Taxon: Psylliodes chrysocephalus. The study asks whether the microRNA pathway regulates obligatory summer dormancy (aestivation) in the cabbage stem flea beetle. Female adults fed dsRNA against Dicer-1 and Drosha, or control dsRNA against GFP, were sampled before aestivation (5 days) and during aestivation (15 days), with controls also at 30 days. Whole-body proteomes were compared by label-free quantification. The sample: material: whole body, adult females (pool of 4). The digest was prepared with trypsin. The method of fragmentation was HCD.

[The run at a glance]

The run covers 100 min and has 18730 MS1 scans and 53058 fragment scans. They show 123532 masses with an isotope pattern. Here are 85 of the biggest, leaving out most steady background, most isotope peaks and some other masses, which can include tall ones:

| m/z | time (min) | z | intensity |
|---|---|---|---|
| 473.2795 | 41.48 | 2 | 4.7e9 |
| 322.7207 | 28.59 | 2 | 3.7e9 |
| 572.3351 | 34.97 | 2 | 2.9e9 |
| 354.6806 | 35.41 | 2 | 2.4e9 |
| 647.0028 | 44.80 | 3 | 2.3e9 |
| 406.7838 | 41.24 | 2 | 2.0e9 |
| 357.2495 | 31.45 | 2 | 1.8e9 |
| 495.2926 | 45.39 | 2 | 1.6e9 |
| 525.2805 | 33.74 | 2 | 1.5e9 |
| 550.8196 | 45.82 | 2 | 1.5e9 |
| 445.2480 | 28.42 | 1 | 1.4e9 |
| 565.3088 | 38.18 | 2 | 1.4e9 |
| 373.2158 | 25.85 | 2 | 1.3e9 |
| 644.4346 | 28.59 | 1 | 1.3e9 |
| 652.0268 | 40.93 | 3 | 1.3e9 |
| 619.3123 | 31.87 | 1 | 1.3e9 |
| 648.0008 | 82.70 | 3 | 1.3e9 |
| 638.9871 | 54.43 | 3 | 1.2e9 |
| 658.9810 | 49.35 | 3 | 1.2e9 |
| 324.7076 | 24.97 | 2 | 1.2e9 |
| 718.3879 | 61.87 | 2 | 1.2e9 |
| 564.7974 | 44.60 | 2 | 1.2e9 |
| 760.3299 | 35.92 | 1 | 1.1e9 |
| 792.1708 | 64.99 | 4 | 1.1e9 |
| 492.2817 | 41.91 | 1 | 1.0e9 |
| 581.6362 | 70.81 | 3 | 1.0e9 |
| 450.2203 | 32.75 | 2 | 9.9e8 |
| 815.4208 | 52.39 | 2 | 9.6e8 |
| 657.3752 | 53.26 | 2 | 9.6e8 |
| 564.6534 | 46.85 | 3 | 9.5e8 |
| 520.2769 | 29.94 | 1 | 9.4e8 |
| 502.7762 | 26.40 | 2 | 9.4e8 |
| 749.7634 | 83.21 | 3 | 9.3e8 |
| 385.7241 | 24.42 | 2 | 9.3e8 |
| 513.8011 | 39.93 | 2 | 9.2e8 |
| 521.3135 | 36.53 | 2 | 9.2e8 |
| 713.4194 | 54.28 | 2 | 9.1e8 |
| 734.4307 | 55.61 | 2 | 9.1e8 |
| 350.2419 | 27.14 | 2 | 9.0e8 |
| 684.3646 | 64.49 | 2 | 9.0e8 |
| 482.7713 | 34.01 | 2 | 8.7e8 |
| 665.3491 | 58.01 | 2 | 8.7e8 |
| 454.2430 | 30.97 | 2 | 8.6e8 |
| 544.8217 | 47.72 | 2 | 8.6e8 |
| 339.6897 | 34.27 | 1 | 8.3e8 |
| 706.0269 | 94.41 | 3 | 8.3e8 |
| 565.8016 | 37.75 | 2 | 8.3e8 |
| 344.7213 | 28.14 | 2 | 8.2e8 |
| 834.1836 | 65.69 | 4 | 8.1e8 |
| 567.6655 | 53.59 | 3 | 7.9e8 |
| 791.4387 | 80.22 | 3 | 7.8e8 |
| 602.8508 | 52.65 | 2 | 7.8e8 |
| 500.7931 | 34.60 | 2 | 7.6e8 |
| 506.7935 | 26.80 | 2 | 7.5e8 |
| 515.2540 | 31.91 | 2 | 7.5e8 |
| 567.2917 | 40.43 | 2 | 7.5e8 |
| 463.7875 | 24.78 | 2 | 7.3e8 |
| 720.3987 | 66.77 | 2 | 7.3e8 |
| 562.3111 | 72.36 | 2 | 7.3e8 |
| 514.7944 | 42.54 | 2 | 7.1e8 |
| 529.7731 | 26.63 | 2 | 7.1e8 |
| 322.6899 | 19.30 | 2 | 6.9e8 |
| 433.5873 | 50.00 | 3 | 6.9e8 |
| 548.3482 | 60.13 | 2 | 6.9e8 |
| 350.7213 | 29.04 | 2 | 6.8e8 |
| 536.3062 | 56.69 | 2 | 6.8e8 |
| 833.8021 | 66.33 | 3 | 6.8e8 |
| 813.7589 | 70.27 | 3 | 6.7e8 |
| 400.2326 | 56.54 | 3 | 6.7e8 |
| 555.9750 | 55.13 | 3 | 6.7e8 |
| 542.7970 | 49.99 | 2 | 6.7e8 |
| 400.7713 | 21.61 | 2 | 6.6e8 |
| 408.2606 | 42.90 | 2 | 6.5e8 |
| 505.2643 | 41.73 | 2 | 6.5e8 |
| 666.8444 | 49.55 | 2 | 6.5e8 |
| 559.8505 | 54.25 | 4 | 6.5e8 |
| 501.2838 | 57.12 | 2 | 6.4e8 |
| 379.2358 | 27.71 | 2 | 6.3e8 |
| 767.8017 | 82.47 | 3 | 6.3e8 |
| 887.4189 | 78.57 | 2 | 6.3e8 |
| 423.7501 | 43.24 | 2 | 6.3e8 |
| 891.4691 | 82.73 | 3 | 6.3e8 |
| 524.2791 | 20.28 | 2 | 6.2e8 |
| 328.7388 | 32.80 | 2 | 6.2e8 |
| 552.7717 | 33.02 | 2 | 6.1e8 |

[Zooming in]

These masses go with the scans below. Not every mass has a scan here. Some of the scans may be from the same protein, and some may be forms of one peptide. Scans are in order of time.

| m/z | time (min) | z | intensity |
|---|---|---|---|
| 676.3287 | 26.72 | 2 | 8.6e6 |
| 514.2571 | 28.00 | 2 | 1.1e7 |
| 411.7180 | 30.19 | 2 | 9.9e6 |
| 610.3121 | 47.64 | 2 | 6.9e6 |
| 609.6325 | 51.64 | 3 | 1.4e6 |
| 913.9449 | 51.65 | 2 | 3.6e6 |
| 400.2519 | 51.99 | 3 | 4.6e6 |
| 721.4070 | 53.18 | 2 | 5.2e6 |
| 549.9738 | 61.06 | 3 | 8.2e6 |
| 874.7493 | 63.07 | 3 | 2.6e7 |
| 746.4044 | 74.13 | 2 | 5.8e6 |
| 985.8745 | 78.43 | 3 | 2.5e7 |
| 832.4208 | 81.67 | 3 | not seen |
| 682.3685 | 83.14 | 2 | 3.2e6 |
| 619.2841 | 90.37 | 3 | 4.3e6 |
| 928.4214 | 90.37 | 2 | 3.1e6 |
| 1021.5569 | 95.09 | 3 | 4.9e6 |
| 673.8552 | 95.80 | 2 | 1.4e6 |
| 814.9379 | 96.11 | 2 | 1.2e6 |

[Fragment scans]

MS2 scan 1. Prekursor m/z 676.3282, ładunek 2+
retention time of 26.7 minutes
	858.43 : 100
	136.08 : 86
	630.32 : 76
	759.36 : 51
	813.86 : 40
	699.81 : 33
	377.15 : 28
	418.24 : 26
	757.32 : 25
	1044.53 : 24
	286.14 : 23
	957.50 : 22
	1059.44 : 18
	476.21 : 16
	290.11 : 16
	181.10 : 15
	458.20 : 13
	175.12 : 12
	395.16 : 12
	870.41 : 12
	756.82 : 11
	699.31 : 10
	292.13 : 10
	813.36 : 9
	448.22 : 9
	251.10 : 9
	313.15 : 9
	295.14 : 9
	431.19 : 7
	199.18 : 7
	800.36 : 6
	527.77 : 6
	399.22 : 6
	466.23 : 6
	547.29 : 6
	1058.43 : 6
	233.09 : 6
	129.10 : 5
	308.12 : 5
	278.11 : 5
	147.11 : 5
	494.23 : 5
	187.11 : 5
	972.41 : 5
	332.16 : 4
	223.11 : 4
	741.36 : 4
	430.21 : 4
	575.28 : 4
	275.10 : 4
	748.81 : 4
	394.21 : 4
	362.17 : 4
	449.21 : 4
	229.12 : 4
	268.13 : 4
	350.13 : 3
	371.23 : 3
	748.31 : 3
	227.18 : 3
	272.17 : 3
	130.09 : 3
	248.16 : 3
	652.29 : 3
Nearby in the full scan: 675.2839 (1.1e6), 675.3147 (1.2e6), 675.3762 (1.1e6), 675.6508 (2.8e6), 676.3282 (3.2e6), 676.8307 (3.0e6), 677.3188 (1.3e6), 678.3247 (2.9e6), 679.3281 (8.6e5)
Sequence: GSYSVVEPDGSVR
Estimated probability: 99%
Protein: Uncharacterized protein (PSYICH_LOCUS6125, A0A9P0GCN1)
Labelled peaks:
175.12 → y1+
418.24 → y4+
630.32 → y6+
759.36 → y7+
858.43 → y8+
957.50 → y9+
1044.53 → y10+
308.12 → b3+
395.16 → b4+
494.23 → b5+
741.36 → y7-H2O+
290.11 → b3-H2O+
377.15 → b4-H2O+
476.21 → b5-H2O+
575.28 → b6-H2O+
466.23 → a5+
187.11 → internal SV
223.11 → internal SY-CO
229.12 → internal VE
233.09 → internal SY-H2O
251.10 → internal SY
136.08 → Imm-Y

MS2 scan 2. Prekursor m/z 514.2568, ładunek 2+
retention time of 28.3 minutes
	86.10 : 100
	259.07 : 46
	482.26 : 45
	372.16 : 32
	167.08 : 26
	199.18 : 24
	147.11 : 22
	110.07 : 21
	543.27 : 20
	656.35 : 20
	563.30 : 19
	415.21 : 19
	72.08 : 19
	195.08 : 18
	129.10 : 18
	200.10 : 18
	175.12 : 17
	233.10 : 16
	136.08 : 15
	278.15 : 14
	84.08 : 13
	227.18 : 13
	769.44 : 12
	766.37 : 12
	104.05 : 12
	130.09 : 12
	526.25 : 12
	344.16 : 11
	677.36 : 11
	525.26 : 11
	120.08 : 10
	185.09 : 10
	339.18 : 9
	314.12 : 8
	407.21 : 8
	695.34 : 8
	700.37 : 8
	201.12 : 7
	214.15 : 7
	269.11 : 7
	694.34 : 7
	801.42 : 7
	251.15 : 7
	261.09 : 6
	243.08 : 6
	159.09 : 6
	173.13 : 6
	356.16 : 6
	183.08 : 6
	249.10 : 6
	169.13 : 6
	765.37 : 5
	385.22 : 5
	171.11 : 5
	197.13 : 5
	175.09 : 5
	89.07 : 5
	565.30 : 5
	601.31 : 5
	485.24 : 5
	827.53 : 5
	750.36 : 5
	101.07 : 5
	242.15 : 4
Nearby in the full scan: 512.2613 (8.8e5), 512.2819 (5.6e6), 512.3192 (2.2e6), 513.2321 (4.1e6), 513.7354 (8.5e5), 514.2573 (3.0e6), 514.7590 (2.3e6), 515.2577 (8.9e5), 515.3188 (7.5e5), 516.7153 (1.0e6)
Sequence: no confident match

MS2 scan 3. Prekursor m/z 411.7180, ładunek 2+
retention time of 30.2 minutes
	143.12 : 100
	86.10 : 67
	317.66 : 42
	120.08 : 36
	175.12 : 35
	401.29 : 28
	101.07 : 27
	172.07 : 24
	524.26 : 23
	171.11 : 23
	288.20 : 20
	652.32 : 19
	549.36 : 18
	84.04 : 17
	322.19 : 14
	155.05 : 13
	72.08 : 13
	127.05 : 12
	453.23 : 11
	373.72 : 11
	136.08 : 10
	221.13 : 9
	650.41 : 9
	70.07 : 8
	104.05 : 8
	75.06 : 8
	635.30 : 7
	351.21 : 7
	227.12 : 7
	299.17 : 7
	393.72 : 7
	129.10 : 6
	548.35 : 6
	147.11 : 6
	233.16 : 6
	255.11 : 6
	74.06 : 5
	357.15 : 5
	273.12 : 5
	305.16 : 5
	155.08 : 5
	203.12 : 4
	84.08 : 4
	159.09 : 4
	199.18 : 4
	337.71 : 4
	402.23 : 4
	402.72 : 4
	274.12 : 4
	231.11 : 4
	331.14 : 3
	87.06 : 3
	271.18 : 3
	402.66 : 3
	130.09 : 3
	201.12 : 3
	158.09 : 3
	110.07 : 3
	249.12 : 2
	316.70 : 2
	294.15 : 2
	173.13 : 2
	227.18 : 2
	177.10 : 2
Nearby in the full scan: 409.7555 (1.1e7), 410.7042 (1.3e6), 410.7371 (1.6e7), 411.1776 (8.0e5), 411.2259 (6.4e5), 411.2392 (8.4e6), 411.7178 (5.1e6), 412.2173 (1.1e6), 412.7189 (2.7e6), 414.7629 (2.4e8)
Sequence: GIQAMFR
Estimated probability: 99%
Protein: Armadillo repeat-containing protein 6 (PSYICH_LOCUS8215, A0A9P0CWU3)
Labelled peaks:
175.12 → y1+
322.19 → y2+
453.23 → y3+
524.26 → y4+
652.32 → y5+
171.11 → b2+
299.17 → b3+
158.09 → y1-NH3+
305.16 → y2-NH3+
635.30 → y5-NH3+
143.12 → a2+
271.18 → a3+
331.14 → internal QAM
84.04 → Imm-Q-NH3
86.10 → Imm-L/I
101.07 → Imm-Q
104.05 → Imm-M
120.08 → Imm-F

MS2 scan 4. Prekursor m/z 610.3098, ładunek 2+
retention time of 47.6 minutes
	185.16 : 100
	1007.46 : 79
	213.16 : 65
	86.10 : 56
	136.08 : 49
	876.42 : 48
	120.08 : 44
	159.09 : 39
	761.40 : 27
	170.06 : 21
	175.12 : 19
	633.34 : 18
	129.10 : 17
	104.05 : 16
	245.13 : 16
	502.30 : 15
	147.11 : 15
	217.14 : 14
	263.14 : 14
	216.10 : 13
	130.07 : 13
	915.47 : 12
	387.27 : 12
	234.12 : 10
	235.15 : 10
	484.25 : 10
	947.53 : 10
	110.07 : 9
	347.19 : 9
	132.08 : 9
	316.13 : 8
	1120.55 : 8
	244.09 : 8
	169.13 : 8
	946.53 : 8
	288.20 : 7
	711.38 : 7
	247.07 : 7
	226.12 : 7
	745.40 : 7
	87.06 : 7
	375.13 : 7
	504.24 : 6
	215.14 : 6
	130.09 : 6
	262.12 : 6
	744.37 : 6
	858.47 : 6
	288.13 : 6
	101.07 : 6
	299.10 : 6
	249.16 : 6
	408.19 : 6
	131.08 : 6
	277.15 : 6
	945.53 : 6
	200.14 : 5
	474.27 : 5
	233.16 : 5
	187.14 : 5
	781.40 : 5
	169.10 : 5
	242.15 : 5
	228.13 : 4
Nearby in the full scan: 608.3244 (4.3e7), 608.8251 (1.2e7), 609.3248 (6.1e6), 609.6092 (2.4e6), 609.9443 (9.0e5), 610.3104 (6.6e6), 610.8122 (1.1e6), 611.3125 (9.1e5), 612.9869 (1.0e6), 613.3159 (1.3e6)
Sequence: VLMDQMDVIR
Estimated probability: 99%
Protein: Armadillo repeat-containing protein 6 (PSYICH_LOCUS8215, A0A9P0CWU3)
Labelled peaks:
175.12 → y1+
288.20 → y2+
387.27 → y3+
502.30 → y4+
633.34 → y5+
761.40 → y6+
876.42 → y7+
1007.46 → y8+
504.24 → y8++
1120.55 → y9+
213.16 → b2+
744.37 → y6-NH3+
185.16 → a2+
217.14 → internal LM-CO
244.09 → internal DQ
245.13 → internal LM
247.07 → internal MD
375.13 → internal MDQ
86.10 → Imm-L/I
101.07 → Imm-Q
104.05 → Imm-M

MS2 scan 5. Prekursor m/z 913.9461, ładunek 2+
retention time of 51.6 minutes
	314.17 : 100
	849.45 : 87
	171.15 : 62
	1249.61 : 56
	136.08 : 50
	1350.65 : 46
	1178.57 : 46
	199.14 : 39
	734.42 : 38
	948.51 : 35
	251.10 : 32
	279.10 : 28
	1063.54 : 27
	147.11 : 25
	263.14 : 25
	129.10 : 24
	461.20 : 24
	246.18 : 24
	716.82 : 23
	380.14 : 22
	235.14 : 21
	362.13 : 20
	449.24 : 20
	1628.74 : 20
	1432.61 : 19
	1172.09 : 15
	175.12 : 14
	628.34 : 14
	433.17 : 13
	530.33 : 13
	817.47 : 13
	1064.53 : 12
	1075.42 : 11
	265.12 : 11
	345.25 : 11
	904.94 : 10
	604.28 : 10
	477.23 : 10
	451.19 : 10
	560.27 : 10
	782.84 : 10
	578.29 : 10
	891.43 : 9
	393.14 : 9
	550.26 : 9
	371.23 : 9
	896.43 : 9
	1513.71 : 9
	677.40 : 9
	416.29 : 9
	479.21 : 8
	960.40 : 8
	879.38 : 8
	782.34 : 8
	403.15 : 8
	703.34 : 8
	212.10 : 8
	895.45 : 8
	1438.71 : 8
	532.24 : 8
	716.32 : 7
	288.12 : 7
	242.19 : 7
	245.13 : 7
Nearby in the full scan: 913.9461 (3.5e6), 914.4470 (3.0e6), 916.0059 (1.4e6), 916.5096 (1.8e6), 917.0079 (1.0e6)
Sequence: VVDYTADDVN(deam)GFNAVVK
Estimated probability: 99%
Protein: Uncharacterized protein (PSYICH_LOCUS6125, A0A9P0GCN1)
Labelled peaks:
147.11 → y1+
246.18 → y2+
345.25 → y3+
416.29 → y4+
530.33 → y5+
677.40 → y6+
734.42 → y7+
849.45 → y8+
948.51 → y9+
1063.54 → y10+
1178.57 → y11+
1249.61 → y12+
1350.65 → y13+
1513.71 → y14+
1628.74 → y15+
199.14 → b2+
314.17 → b3+
477.23 → b4+
578.29 → b5+
879.38 → b8+
129.10 → y1-H2O+
560.27 → b5-H2O+
171.15 → a2+
449.24 → a4+
904.94 → p-H2O++
251.10 → internal DY-CO
265.12 → internal YT
279.10 → internal DY
288.12 → internal TAD
362.13 → internal DYT-H2O
380.14 → internal DYT
403.15 → internal TADD
451.19 → internal DYTA
479.21 → internal VDYT
136.08 → Imm-Y

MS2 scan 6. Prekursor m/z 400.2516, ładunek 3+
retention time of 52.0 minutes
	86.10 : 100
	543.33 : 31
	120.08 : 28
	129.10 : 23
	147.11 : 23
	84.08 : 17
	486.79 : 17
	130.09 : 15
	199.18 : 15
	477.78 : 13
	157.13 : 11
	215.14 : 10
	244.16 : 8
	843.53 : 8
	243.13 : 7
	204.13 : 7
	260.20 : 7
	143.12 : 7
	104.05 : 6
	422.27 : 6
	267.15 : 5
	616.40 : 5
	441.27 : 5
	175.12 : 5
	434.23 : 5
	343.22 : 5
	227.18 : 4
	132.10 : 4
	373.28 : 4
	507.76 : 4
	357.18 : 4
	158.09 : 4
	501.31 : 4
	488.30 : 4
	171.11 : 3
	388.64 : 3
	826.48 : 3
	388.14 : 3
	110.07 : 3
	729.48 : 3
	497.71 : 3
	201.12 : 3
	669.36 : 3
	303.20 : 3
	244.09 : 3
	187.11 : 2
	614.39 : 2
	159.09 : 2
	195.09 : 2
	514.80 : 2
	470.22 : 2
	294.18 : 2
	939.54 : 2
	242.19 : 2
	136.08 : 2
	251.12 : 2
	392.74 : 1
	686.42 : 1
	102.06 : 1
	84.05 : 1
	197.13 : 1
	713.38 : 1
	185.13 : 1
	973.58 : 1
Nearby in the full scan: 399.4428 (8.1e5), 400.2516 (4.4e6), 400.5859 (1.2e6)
Sequence: ILENLKDLLK
Estimated probability: 99%
Protein: Armadillo repeat-containing protein 6 (PSYICH_LOCUS8215, A0A9P0CWU3)
Labelled peaks:
147.11 → y1+
260.20 → y2+
373.28 → y3+
488.30 → y4+
616.40 → y5+
729.48 → y6+
843.53 → y7+
422.27 → y7++
486.79 → y8++
543.33 → y9++
227.18 → b2+
826.48 → b7+
939.54 → b8+
129.10 → y1-H2O+
130.09 → y1-NH3+
242.19 → y2-H2O+
477.78 → y8-H2O++
199.18 → a2+
215.14 → internal LE-CO
243.13 → internal LE
244.09 → internal EN
357.18 → internal LEN
84.05 → Imm-E-H2O
84.08 → Imm-K-NH3
86.10 → Imm-L/I
102.06 → Imm-E

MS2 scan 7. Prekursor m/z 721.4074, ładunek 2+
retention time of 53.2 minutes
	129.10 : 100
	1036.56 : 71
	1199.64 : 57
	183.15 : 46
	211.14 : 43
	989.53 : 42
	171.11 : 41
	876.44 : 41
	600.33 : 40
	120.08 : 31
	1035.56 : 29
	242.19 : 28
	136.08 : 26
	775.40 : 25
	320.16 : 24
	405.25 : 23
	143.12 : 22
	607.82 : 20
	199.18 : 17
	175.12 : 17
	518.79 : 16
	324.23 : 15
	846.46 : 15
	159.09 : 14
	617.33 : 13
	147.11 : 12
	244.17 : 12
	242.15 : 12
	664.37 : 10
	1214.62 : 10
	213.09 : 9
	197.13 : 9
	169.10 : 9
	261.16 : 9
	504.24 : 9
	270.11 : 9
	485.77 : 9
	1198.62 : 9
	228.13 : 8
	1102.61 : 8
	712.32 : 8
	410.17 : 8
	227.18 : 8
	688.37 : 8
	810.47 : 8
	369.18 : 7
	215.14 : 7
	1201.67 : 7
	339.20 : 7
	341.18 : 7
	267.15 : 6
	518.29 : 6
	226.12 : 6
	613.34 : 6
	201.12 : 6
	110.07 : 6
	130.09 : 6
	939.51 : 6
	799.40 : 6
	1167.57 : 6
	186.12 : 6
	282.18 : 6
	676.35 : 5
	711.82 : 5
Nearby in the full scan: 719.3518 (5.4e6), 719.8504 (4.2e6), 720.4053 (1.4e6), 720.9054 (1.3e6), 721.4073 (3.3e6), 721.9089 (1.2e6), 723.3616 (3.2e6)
Sequence: GLAPILTSALNENK as its M+1 isotope
Estimated probability: 99%
Protein: Armadillo repeat-containing protein 6 (PSYICH_LOCUS8215, A0A9P0CWU3)
Labelled peaks:
147.11 → y1+
261.16 → y2+
504.24 → y4+
617.33 → y5+
688.37 → y6+
775.40 → y7+
876.44 → y8+
989.53 → y9+
1102.61 → y10+
600.33 → y11++
171.11 → b2+
242.15 → b3+
339.20 → b4+
129.10 → y1-H2O+
130.09 → y1-NH3+
143.12 → a2+
282.18 → internal LAP
324.23 → internal PIL

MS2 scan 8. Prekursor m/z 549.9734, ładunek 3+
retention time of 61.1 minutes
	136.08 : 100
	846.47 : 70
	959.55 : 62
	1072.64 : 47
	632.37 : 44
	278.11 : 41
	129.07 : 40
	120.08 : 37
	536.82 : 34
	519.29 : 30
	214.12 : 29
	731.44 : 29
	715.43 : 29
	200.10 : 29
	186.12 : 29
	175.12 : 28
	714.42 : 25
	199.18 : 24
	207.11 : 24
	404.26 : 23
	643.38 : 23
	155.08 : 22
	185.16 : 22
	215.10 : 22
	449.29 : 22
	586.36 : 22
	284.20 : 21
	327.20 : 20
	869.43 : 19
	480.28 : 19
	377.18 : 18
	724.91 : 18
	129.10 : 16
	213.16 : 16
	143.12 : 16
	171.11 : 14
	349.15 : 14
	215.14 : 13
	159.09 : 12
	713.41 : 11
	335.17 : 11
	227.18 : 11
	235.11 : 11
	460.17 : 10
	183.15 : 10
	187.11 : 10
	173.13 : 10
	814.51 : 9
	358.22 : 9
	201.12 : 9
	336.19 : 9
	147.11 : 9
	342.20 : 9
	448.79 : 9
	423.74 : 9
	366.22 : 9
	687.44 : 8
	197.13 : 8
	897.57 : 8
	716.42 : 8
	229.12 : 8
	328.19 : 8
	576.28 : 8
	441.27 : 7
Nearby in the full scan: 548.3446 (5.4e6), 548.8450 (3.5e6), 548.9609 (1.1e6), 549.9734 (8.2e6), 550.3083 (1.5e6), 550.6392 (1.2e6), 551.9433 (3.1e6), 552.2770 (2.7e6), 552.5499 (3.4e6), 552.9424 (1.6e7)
Sequence: AGAYNVLLDVLDTKR
Estimated probability: 99%
Protein: Armadillo repeat-containing protein 6 (PSYICH_LOCUS8215, A0A9P0CWU3)
Labelled peaks:
175.12 → y1+
404.26 → y3+
519.29 → y4+
632.37 → y5+
731.44 → y6+
366.22 → y6++
846.47 → y7+
423.74 → y7++
959.55 → y8+
480.28 → y8++
1072.64 → y9+
536.82 → y9++
586.36 → y10++
643.38 → y11++
724.91 → y12++
129.07 → b2+
200.10 → b3+
576.28 → b6+
185.16 → internal VL-CO
186.12 → internal NV-CO
187.11 → internal DV-CO
199.18 → internal LL-CO
201.12 → internal LD-CO
207.11 → internal AY-CO
213.16 → internal VL
214.12 → internal NV
215.10 → internal DV
227.18 → internal LL
229.12 → internal LD
235.11 → internal AY
278.11 → internal YN
327.20 → internal NVL
328.19 → internal LDV
342.20 → internal LLD
349.15 → internal AYN
377.18 → internal YNV
441.27 → internal VLLD
136.08 → Imm-Y

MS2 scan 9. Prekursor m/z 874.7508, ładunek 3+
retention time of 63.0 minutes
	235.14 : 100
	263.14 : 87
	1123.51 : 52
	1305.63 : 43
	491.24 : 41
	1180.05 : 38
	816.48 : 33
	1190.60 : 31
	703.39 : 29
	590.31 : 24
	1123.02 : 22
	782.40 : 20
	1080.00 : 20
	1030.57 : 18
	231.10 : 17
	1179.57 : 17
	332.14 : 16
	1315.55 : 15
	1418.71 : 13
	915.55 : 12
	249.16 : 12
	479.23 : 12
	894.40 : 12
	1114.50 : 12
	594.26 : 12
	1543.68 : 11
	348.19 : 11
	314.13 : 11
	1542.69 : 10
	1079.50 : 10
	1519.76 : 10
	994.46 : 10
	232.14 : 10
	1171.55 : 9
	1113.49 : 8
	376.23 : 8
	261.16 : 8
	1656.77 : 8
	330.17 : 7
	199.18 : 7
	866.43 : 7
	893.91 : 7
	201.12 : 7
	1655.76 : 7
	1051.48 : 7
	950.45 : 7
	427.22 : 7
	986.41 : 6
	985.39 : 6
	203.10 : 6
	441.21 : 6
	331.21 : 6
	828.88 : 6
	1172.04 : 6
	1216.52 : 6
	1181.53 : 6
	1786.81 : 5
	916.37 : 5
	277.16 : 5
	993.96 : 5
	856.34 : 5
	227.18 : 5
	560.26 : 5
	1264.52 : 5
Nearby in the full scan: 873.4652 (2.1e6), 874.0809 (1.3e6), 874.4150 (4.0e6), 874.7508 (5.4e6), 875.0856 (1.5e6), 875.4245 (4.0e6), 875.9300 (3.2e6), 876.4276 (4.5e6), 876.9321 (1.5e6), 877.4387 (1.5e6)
Sequence: not identified
A peptide near this m/z would explain some peaks: TETLDC(cam)DVLLVC(cam)VGR, 2+, precursor 875.43. Ions: b2+ 231.10, y2+ 232.14, y3+ 331.21, b3+ 332.14, y4+ 491.24, b5+ 560.26, y5+ 590.31, y6+ 703.39, y7+ 816.48, y9+ 1030.57, y10+ 1190.60, y11+ 1305.63, y12+ 1418.71, y13+ 1519.76

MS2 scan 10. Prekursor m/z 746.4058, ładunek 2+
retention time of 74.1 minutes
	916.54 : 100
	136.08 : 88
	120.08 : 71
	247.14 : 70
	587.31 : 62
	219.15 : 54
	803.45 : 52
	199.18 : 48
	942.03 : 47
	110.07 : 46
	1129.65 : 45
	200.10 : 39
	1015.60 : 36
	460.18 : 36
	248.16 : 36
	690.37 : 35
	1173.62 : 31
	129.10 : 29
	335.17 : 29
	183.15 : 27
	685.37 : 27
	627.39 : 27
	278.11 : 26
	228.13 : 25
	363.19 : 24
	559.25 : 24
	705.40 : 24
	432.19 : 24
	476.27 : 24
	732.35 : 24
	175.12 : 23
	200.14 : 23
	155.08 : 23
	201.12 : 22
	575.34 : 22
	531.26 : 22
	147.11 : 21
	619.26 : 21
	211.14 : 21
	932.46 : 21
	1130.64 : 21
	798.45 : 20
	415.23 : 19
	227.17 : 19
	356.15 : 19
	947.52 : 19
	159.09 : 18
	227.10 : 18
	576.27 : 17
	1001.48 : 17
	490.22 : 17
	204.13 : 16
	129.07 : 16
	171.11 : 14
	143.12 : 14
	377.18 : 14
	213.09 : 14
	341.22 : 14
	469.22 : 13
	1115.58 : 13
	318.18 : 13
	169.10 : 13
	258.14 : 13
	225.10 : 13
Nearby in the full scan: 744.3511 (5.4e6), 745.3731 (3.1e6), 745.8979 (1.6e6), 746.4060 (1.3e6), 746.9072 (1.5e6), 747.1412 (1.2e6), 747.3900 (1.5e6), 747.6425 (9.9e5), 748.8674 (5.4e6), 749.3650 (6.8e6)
Relative to scan 8, the neutral mass is about 156.10 Da lighter. The peaks in common include scan 8's b2+, b3+ and b6+. Shifted by that mass: that scan's y3+ to 248.16 (y2+ here), y4+ to 363.19 (y3+ here), y5+ to 476.27 (y4+ here), y6+ to 575.34 (y5+ here), y7+ to 690.37 (y6+ here).
Sequence: AGAYNVLLDVLDTK
Estimated probability: 99%
Protein: Armadillo repeat-containing protein 6 (PSYICH_LOCUS8215, A0A9P0CWU3)
Labelled peaks:
147.11 → y1+
248.16 → y2+
363.19 → y3+
476.27 → y4+
575.34 → y5+
690.37 → y6+
803.45 → y7+
916.54 → y8+
1015.60 → y9+
129.07 → b2+
200.10 → b3+
576.27 → b6+
129.10 → y1-H2O+
460.18 → b5-NH3+
559.25 → b6-NH3+
136.08 → Imm-Y

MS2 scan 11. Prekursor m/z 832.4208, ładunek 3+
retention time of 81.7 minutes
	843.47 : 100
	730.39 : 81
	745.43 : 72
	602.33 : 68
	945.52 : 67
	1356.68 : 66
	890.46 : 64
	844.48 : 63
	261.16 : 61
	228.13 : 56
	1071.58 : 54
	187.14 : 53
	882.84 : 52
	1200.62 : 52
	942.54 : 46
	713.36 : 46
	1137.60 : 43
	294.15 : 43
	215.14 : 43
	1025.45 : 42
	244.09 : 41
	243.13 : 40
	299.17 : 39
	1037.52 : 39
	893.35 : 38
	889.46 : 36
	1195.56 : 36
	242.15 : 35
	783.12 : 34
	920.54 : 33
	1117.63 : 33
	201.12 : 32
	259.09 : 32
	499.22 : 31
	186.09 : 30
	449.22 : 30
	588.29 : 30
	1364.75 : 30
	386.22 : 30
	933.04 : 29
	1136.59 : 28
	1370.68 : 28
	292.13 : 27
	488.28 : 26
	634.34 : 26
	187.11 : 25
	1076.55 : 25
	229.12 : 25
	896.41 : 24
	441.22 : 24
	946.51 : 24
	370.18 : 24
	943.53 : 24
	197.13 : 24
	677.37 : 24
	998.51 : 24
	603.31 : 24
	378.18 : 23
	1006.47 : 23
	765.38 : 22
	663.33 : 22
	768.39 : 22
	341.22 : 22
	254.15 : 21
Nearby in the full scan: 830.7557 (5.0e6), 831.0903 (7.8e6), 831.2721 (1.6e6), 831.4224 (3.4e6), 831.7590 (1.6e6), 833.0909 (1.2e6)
Sequence: YQNETFLELGVEEVLQNNLNK as its M+1 isotope
Estimated probability: 99%
Protein: Armadillo repeat-containing protein 6 (PSYICH_LOCUS8215, A0A9P0CWU3)
Labelled peaks:
261.16 → y2+
488.28 → y4+
602.33 → y5+
730.39 → y6+
843.47 → y7+
942.54 → y8+
1071.58 → y9+
1200.62 → y10+
292.13 → b2+
896.41 → b7+
1025.45 → b8+
1195.56 → b10+
713.36 → y6-NH3+
378.18 → a3+
341.22 → internal VLQ

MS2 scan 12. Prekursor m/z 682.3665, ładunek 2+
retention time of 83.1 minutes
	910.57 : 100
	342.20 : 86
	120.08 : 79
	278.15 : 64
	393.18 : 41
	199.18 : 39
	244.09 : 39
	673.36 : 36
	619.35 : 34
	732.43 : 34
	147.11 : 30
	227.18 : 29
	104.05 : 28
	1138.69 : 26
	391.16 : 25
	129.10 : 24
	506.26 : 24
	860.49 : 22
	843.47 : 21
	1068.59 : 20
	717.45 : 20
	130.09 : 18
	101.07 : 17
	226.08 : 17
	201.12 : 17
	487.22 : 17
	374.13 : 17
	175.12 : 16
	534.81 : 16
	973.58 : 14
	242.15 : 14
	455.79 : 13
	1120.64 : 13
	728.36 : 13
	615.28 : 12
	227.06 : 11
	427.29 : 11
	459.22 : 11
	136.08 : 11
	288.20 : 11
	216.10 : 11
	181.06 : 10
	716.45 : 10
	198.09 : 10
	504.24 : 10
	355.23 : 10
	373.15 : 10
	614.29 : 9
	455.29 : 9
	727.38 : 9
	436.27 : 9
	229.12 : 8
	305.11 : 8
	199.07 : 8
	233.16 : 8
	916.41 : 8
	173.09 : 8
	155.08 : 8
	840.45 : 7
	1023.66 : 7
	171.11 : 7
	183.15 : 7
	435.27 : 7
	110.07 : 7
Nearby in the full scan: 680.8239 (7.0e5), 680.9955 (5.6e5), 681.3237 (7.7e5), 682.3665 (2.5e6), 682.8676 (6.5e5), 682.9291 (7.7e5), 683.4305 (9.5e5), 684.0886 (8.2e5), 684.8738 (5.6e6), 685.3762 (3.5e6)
Sequence: QDFLQLLIDMK
Estimated probability: 99%
Protein: Cytochrome P450 (PSYICH_LOCUS5628, A0A9P0CM23)
Labelled peaks:
147.11 → y1+
278.15 → y2+
393.18 → y3+
506.26 → y4+
619.35 → y5+
732.43 → y6+
860.49 → y7+
973.58 → y8+
1120.64 → y9+
244.09 → b2+
391.16 → b3+
504.24 → b4+
129.10 → y1-H2O+
130.09 → y1-NH3+
843.47 → y7-NH3+
226.08 → b2-H2O+
227.06 → b2-NH3+
373.15 → b3-H2O+
374.13 → b3-NH3+
487.22 → b4-NH3+
614.29 → b5-H2O+
615.28 → b5-NH3+
727.38 → b6-H2O+
728.36 → b6-NH3+
840.45 → b7-H2O+
101.07 → a1+
216.10 → a2+
673.36 → p-H2O++
201.12 → internal ID-CO
229.12 → internal ID
242.15 → internal LQ
355.23 → internal LQL
104.05 → Imm-M
120.08 → Imm-F
Looks chimeric with: LIDIPLGELLLR, 2+, precursor 682.93. Ions: y1+ 175.12, b2+ 227.18, y2+ 288.20, b3+ 342.20, b4+ 455.29, y8+ 910.57, y9+ 1023.66, y10+ 1138.69

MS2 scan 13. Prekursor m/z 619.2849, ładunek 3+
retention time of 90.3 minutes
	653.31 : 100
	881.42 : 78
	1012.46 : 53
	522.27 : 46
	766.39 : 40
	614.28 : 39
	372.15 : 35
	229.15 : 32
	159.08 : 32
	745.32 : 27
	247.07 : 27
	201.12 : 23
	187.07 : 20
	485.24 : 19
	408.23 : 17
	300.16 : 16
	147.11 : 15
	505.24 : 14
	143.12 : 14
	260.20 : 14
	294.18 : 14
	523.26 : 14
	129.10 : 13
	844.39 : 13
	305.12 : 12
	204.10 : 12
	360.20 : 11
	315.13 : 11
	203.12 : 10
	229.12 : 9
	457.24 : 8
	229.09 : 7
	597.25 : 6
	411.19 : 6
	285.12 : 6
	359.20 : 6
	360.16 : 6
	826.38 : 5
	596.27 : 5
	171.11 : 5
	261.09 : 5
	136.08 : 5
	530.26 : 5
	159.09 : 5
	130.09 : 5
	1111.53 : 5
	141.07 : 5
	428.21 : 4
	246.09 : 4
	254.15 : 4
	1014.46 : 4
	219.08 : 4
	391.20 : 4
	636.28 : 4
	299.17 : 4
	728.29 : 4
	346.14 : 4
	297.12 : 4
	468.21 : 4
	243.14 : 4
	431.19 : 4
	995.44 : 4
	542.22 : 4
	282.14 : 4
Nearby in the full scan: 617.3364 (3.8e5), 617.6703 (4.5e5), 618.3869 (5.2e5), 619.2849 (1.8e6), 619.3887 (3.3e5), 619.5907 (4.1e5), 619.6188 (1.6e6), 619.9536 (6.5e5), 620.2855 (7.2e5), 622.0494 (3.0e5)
Sequence: DAQGIEMVMDIMNNFK
Estimated probability: 99%
Protein: Armadillo repeat-containing protein 6 (PSYICH_LOCUS8215, A0A9P0CWU3)
Labelled peaks:
147.11 → y1+
294.18 → y2+
522.27 → y4+
653.31 → y5+
766.39 → y6+
881.42 → y7+
1012.46 → y8+
1111.53 → y9+
187.07 → b2+
315.13 → b3+
372.15 → b4+
485.24 → b5+
614.28 → b6+
745.32 → b7+
844.39 → b8+
129.10 → y1-H2O+
130.09 → y1-NH3+
391.20 → y3-NH3+
505.24 → y4-NH3+
636.28 → y5-NH3+
297.12 → b3-H2O+
468.21 → b5-NH3+
596.27 → b6-H2O+
597.25 → b6-NH3+
728.29 → b7-NH3+
826.38 → b8-H2O+
159.08 → a2+
457.24 → a5+
143.12 → internal GI-CO
171.11 → internal GI
201.12 → internal DI-CO
219.08 → internal MD-CO
229.09 → internal NN
229.12 → internal DI
243.14 → internal IE
246.09 → internal MN
247.07 → internal MD
261.09 → internal EM
282.14 → internal GIE-H2O
299.17 → internal QGI
300.16 → internal GIE
346.14 → internal VMD
360.16 → internal EMV
428.21 → internal QGIE
431.19 → internal GIEM

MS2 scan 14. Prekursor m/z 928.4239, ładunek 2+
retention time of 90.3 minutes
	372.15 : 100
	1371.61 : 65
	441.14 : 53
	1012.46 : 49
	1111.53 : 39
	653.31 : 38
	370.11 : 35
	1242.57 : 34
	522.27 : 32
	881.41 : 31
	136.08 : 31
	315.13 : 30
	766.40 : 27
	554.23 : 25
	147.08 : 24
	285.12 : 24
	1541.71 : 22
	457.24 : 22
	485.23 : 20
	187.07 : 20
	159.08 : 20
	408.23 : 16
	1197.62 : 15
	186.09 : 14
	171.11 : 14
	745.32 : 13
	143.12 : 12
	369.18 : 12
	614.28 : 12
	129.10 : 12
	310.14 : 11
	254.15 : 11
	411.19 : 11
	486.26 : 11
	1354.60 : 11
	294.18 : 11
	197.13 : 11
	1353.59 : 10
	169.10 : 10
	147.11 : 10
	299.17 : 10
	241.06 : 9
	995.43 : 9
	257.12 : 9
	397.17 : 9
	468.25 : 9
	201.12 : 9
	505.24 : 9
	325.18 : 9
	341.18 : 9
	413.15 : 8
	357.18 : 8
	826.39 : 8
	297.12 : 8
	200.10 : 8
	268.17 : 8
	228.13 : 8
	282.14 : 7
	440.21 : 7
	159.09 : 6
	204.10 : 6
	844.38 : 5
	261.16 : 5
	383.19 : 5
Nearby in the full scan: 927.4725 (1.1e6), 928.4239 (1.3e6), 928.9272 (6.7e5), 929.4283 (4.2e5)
Same neutral mass as scan 13, at another charge and at about the same time. The peaks in common include scan 13's y1+, y2+, y4+, y5+, y6+, y7+, y8+ and y9+.
Sequence: DAQGIEMVMDIMNNFK
Estimated probability: 99%
Protein: Armadillo repeat-containing protein 6 (PSYICH_LOCUS8215, A0A9P0CWU3)
Labelled peaks:
147.11 → y1+
294.18 → y2+
408.23 → y3+
522.27 → y4+
653.31 → y5+
766.40 → y6+
881.41 → y7+
1012.46 → y8+
1111.53 → y9+
1242.57 → y10+
1371.61 → y11+
1541.71 → y13+
187.07 → b2+
315.13 → b3+
372.15 → b4+
485.23 → b5+
614.28 → b6+
745.32 → b7+
844.38 → b8+
129.10 → y1-H2O+
505.24 → y4-NH3+
995.43 → y8-NH3+
1353.59 → y11-H2O+
1354.60 → y11-NH3+
297.12 → b3-H2O+
826.39 → b8-H2O+
159.08 → a2+
457.24 → a5+
143.12 → internal GI-CO
171.11 → internal GI
186.09 → internal QG
200.10 → internal AQ
257.12 → internal AQG
299.17 → internal QGI

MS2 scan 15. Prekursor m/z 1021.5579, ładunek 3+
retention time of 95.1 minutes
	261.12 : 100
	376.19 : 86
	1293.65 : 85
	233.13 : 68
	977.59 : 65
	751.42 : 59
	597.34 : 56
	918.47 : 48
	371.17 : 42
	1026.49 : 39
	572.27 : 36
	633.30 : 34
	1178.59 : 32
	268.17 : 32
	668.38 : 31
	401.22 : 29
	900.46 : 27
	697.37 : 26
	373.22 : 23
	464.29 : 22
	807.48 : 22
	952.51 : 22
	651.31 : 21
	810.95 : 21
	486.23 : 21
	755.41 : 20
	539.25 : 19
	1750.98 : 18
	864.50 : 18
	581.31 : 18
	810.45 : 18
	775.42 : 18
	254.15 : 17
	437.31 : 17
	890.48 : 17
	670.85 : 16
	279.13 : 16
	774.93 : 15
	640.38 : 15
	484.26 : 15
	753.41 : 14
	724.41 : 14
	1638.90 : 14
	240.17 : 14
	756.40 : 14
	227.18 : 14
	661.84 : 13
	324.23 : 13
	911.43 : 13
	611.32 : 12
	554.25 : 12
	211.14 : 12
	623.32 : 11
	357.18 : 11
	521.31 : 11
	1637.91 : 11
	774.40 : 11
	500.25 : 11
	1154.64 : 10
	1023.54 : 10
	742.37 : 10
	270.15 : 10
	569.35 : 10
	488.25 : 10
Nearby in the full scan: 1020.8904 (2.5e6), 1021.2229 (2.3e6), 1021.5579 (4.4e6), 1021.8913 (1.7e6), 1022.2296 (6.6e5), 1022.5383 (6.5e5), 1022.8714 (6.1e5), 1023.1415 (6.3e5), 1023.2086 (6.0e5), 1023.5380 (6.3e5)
Sequence: unidentified

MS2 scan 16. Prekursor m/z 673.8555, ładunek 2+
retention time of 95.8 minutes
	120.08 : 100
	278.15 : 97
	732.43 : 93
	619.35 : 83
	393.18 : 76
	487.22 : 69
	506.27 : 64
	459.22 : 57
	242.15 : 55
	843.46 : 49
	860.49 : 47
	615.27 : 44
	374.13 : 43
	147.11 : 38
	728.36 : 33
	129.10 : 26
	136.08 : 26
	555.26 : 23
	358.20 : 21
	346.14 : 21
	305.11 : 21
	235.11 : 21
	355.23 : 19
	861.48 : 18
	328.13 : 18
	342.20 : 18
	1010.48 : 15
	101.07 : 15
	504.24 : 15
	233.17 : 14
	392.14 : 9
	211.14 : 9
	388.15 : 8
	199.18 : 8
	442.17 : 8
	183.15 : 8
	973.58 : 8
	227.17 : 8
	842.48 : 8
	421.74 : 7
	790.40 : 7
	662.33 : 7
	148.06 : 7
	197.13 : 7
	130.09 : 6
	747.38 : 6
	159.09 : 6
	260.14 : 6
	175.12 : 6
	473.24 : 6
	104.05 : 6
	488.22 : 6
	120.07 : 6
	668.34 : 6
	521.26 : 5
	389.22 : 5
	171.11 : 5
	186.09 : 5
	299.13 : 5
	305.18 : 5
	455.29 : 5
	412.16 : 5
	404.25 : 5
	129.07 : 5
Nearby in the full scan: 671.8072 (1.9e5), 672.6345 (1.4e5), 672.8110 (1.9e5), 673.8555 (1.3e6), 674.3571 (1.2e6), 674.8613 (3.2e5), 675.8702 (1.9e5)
Compared with scan 12, this peptide measures about 17.02 Da lighter. Recurring here: scan 12's y1+, y2+, y3+, y4+, y5+, y6+, y7+ and y8+. Shifted by that mass: scan 12's b3+ to 374.13, b4+ to 487.22.
Sequence: (pyro)-QDFLQLLIDMK
Estimated probability: 99%
Protein: Cytochrome P450 (PSYICH_LOCUS5628, A0A9P0CM23)
Labelled peaks:
147.11 → y1+
278.15 → y2+
393.18 → y3+
506.27 → y4+
619.35 → y5+
732.43 → y6+
860.49 → y7+
973.58 → y8+
374.13 → b3+
487.22 → b4+
615.27 → b5+
728.36 → b6+
129.10 → y1-H2O+
130.09 → y1-NH3+
260.14 → y2-H2O+
842.48 → y7-H2O+
843.46 → y7-NH3+
421.74 → y7-H2O++
346.14 → a3+
459.22 → a4+
199.18 → internal LL-CO
227.17 → internal LL
242.15 → internal LQ
342.20 → internal LID
355.23 → internal LQL
389.22 → internal FLQ
455.29 → internal LLID
473.24 → internal LIDM
504.24 → internal DFLQ
101.07 → Imm-Q
104.05 → Imm-M
120.08 → Imm-F

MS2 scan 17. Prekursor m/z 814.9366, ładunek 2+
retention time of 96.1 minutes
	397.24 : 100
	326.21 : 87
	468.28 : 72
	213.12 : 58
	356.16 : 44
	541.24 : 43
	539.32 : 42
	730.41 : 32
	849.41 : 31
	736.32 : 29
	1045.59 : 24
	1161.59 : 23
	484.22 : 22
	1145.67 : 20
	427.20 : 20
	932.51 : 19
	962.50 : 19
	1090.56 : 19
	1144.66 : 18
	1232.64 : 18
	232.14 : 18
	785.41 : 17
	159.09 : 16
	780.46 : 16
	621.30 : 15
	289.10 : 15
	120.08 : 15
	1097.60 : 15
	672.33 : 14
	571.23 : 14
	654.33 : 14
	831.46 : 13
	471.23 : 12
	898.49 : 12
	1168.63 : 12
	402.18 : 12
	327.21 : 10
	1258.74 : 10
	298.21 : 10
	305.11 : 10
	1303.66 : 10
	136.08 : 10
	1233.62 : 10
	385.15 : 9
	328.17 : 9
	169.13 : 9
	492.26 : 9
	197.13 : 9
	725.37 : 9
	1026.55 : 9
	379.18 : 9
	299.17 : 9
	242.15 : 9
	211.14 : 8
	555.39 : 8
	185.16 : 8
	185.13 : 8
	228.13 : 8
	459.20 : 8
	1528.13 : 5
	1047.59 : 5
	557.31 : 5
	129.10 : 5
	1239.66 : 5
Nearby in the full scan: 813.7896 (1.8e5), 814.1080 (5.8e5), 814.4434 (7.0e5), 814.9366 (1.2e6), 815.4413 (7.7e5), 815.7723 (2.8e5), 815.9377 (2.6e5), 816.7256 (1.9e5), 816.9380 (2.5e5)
Sequence: (ac)-AVLAAAQLLDELM(ox)GR
Estimated probability: 99%
Protein: Luc7-like protein 3 (PSYICH_LOCUS13888, A0A9P0GKD6)
Labelled peaks:
232.14 → y2+
379.18 → y3+
492.26 → y4+
621.30 → y5+
736.32 → y6+
849.41 → y7+
962.50 → y8+
1090.56 → y9+
1161.59 → y10+
1232.64 → y11+
1303.66 → y12+
213.12 → b2+
326.21 → b3+
397.24 → b4+
468.28 → b5+
539.32 → b6+
780.46 → b8+
557.31 → y5-CH4SO+
672.33 → y6-CH4SO+
785.41 → y7-CH4SO+
1026.55 → y9-CH4SO+
1097.60 → y10-CH4SO+
1168.63 → y11-CH4SO+
185.13 → a2+
298.21 → a3+
242.15 → internal QL

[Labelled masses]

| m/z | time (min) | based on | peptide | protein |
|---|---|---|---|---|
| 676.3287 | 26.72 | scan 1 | GSYSVVEPDGSVR | Uncharacterized protein (A0A9P0GCN1) |
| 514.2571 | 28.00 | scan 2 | unlabelled | - |
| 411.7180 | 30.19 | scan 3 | GIQAMFR | Armadillo repeat-containing protein 6 (A0A9P0CWU3) |
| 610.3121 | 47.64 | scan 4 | VLMDQMDVIR | Armadillo repeat-containing protein 6 (A0A9P0CWU3) |
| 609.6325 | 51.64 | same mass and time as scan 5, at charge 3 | VVDYTADDVN(deam)GFNAVVK | Uncharacterized protein (A0A9P0GCN1) |
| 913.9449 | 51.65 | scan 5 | VVDYTADDVN(deam)GFNAVVK | Uncharacterized protein (A0A9P0GCN1) |
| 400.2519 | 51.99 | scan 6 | ILENLKDLLK | Armadillo repeat-containing protein 6 (A0A9P0CWU3) |
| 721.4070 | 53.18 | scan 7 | GLAPILTSALNENK as its M+1 isotope | Armadillo repeat-containing protein 6 (A0A9P0CWU3) |
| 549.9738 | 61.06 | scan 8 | AGAYNVLLDVLDTKR | Armadillo repeat-containing protein 6 (A0A9P0CWU3) |
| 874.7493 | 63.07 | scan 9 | unlabelled | - |
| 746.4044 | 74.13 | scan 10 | AGAYNVLLDVLDTK | Armadillo repeat-containing protein 6 (A0A9P0CWU3) |
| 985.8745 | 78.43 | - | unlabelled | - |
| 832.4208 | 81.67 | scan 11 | YQNETFLELGVEEVLQNNLNK as its M+1 isotope | Armadillo repeat-containing protein 6 (A0A9P0CWU3) |
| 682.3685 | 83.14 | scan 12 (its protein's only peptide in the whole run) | QDFLQLLIDMK | Cytochrome P450 (A0A9P0CM23) (rests on one peptide) |
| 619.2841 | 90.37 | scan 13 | DAQGIEMVMDIMNNFK | Armadillo repeat-containing protein 6 (A0A9P0CWU3) |
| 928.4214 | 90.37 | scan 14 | DAQGIEMVMDIMNNFK | Armadillo repeat-containing protein 6 (A0A9P0CWU3) |
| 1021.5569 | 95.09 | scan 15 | unlabelled | - |
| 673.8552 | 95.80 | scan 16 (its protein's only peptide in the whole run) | (pyro)-QDFLQLLIDMK | Cytochrome P450 (A0A9P0CM23) (rests on one peptide) |
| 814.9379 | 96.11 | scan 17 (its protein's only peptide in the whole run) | (ac)-AVLAAAQLLDELM(ox)GR | Luc7-like protein 3 (A0A9P0GKD6) (rests on one peptide) |

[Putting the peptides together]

- Scans 1 and 5: 2 peptides of Uncharacterized protein (PSYICH_LOCUS6125, A0A9P0GCN1). These scans cover residues 98-127 of its 193 residues.
- Scans 3, 4, 6, 7, 8, 10, 11, 13 and 14: 8 peptides of Armadillo repeat-containing protein 6 (PSYICH_LOCUS8215, A0A9P0CWU3). These scans cover residues 79-88, 104-118, 146-152, 189-198, 279-294, 324-337 and 402-422 of its 461 residues.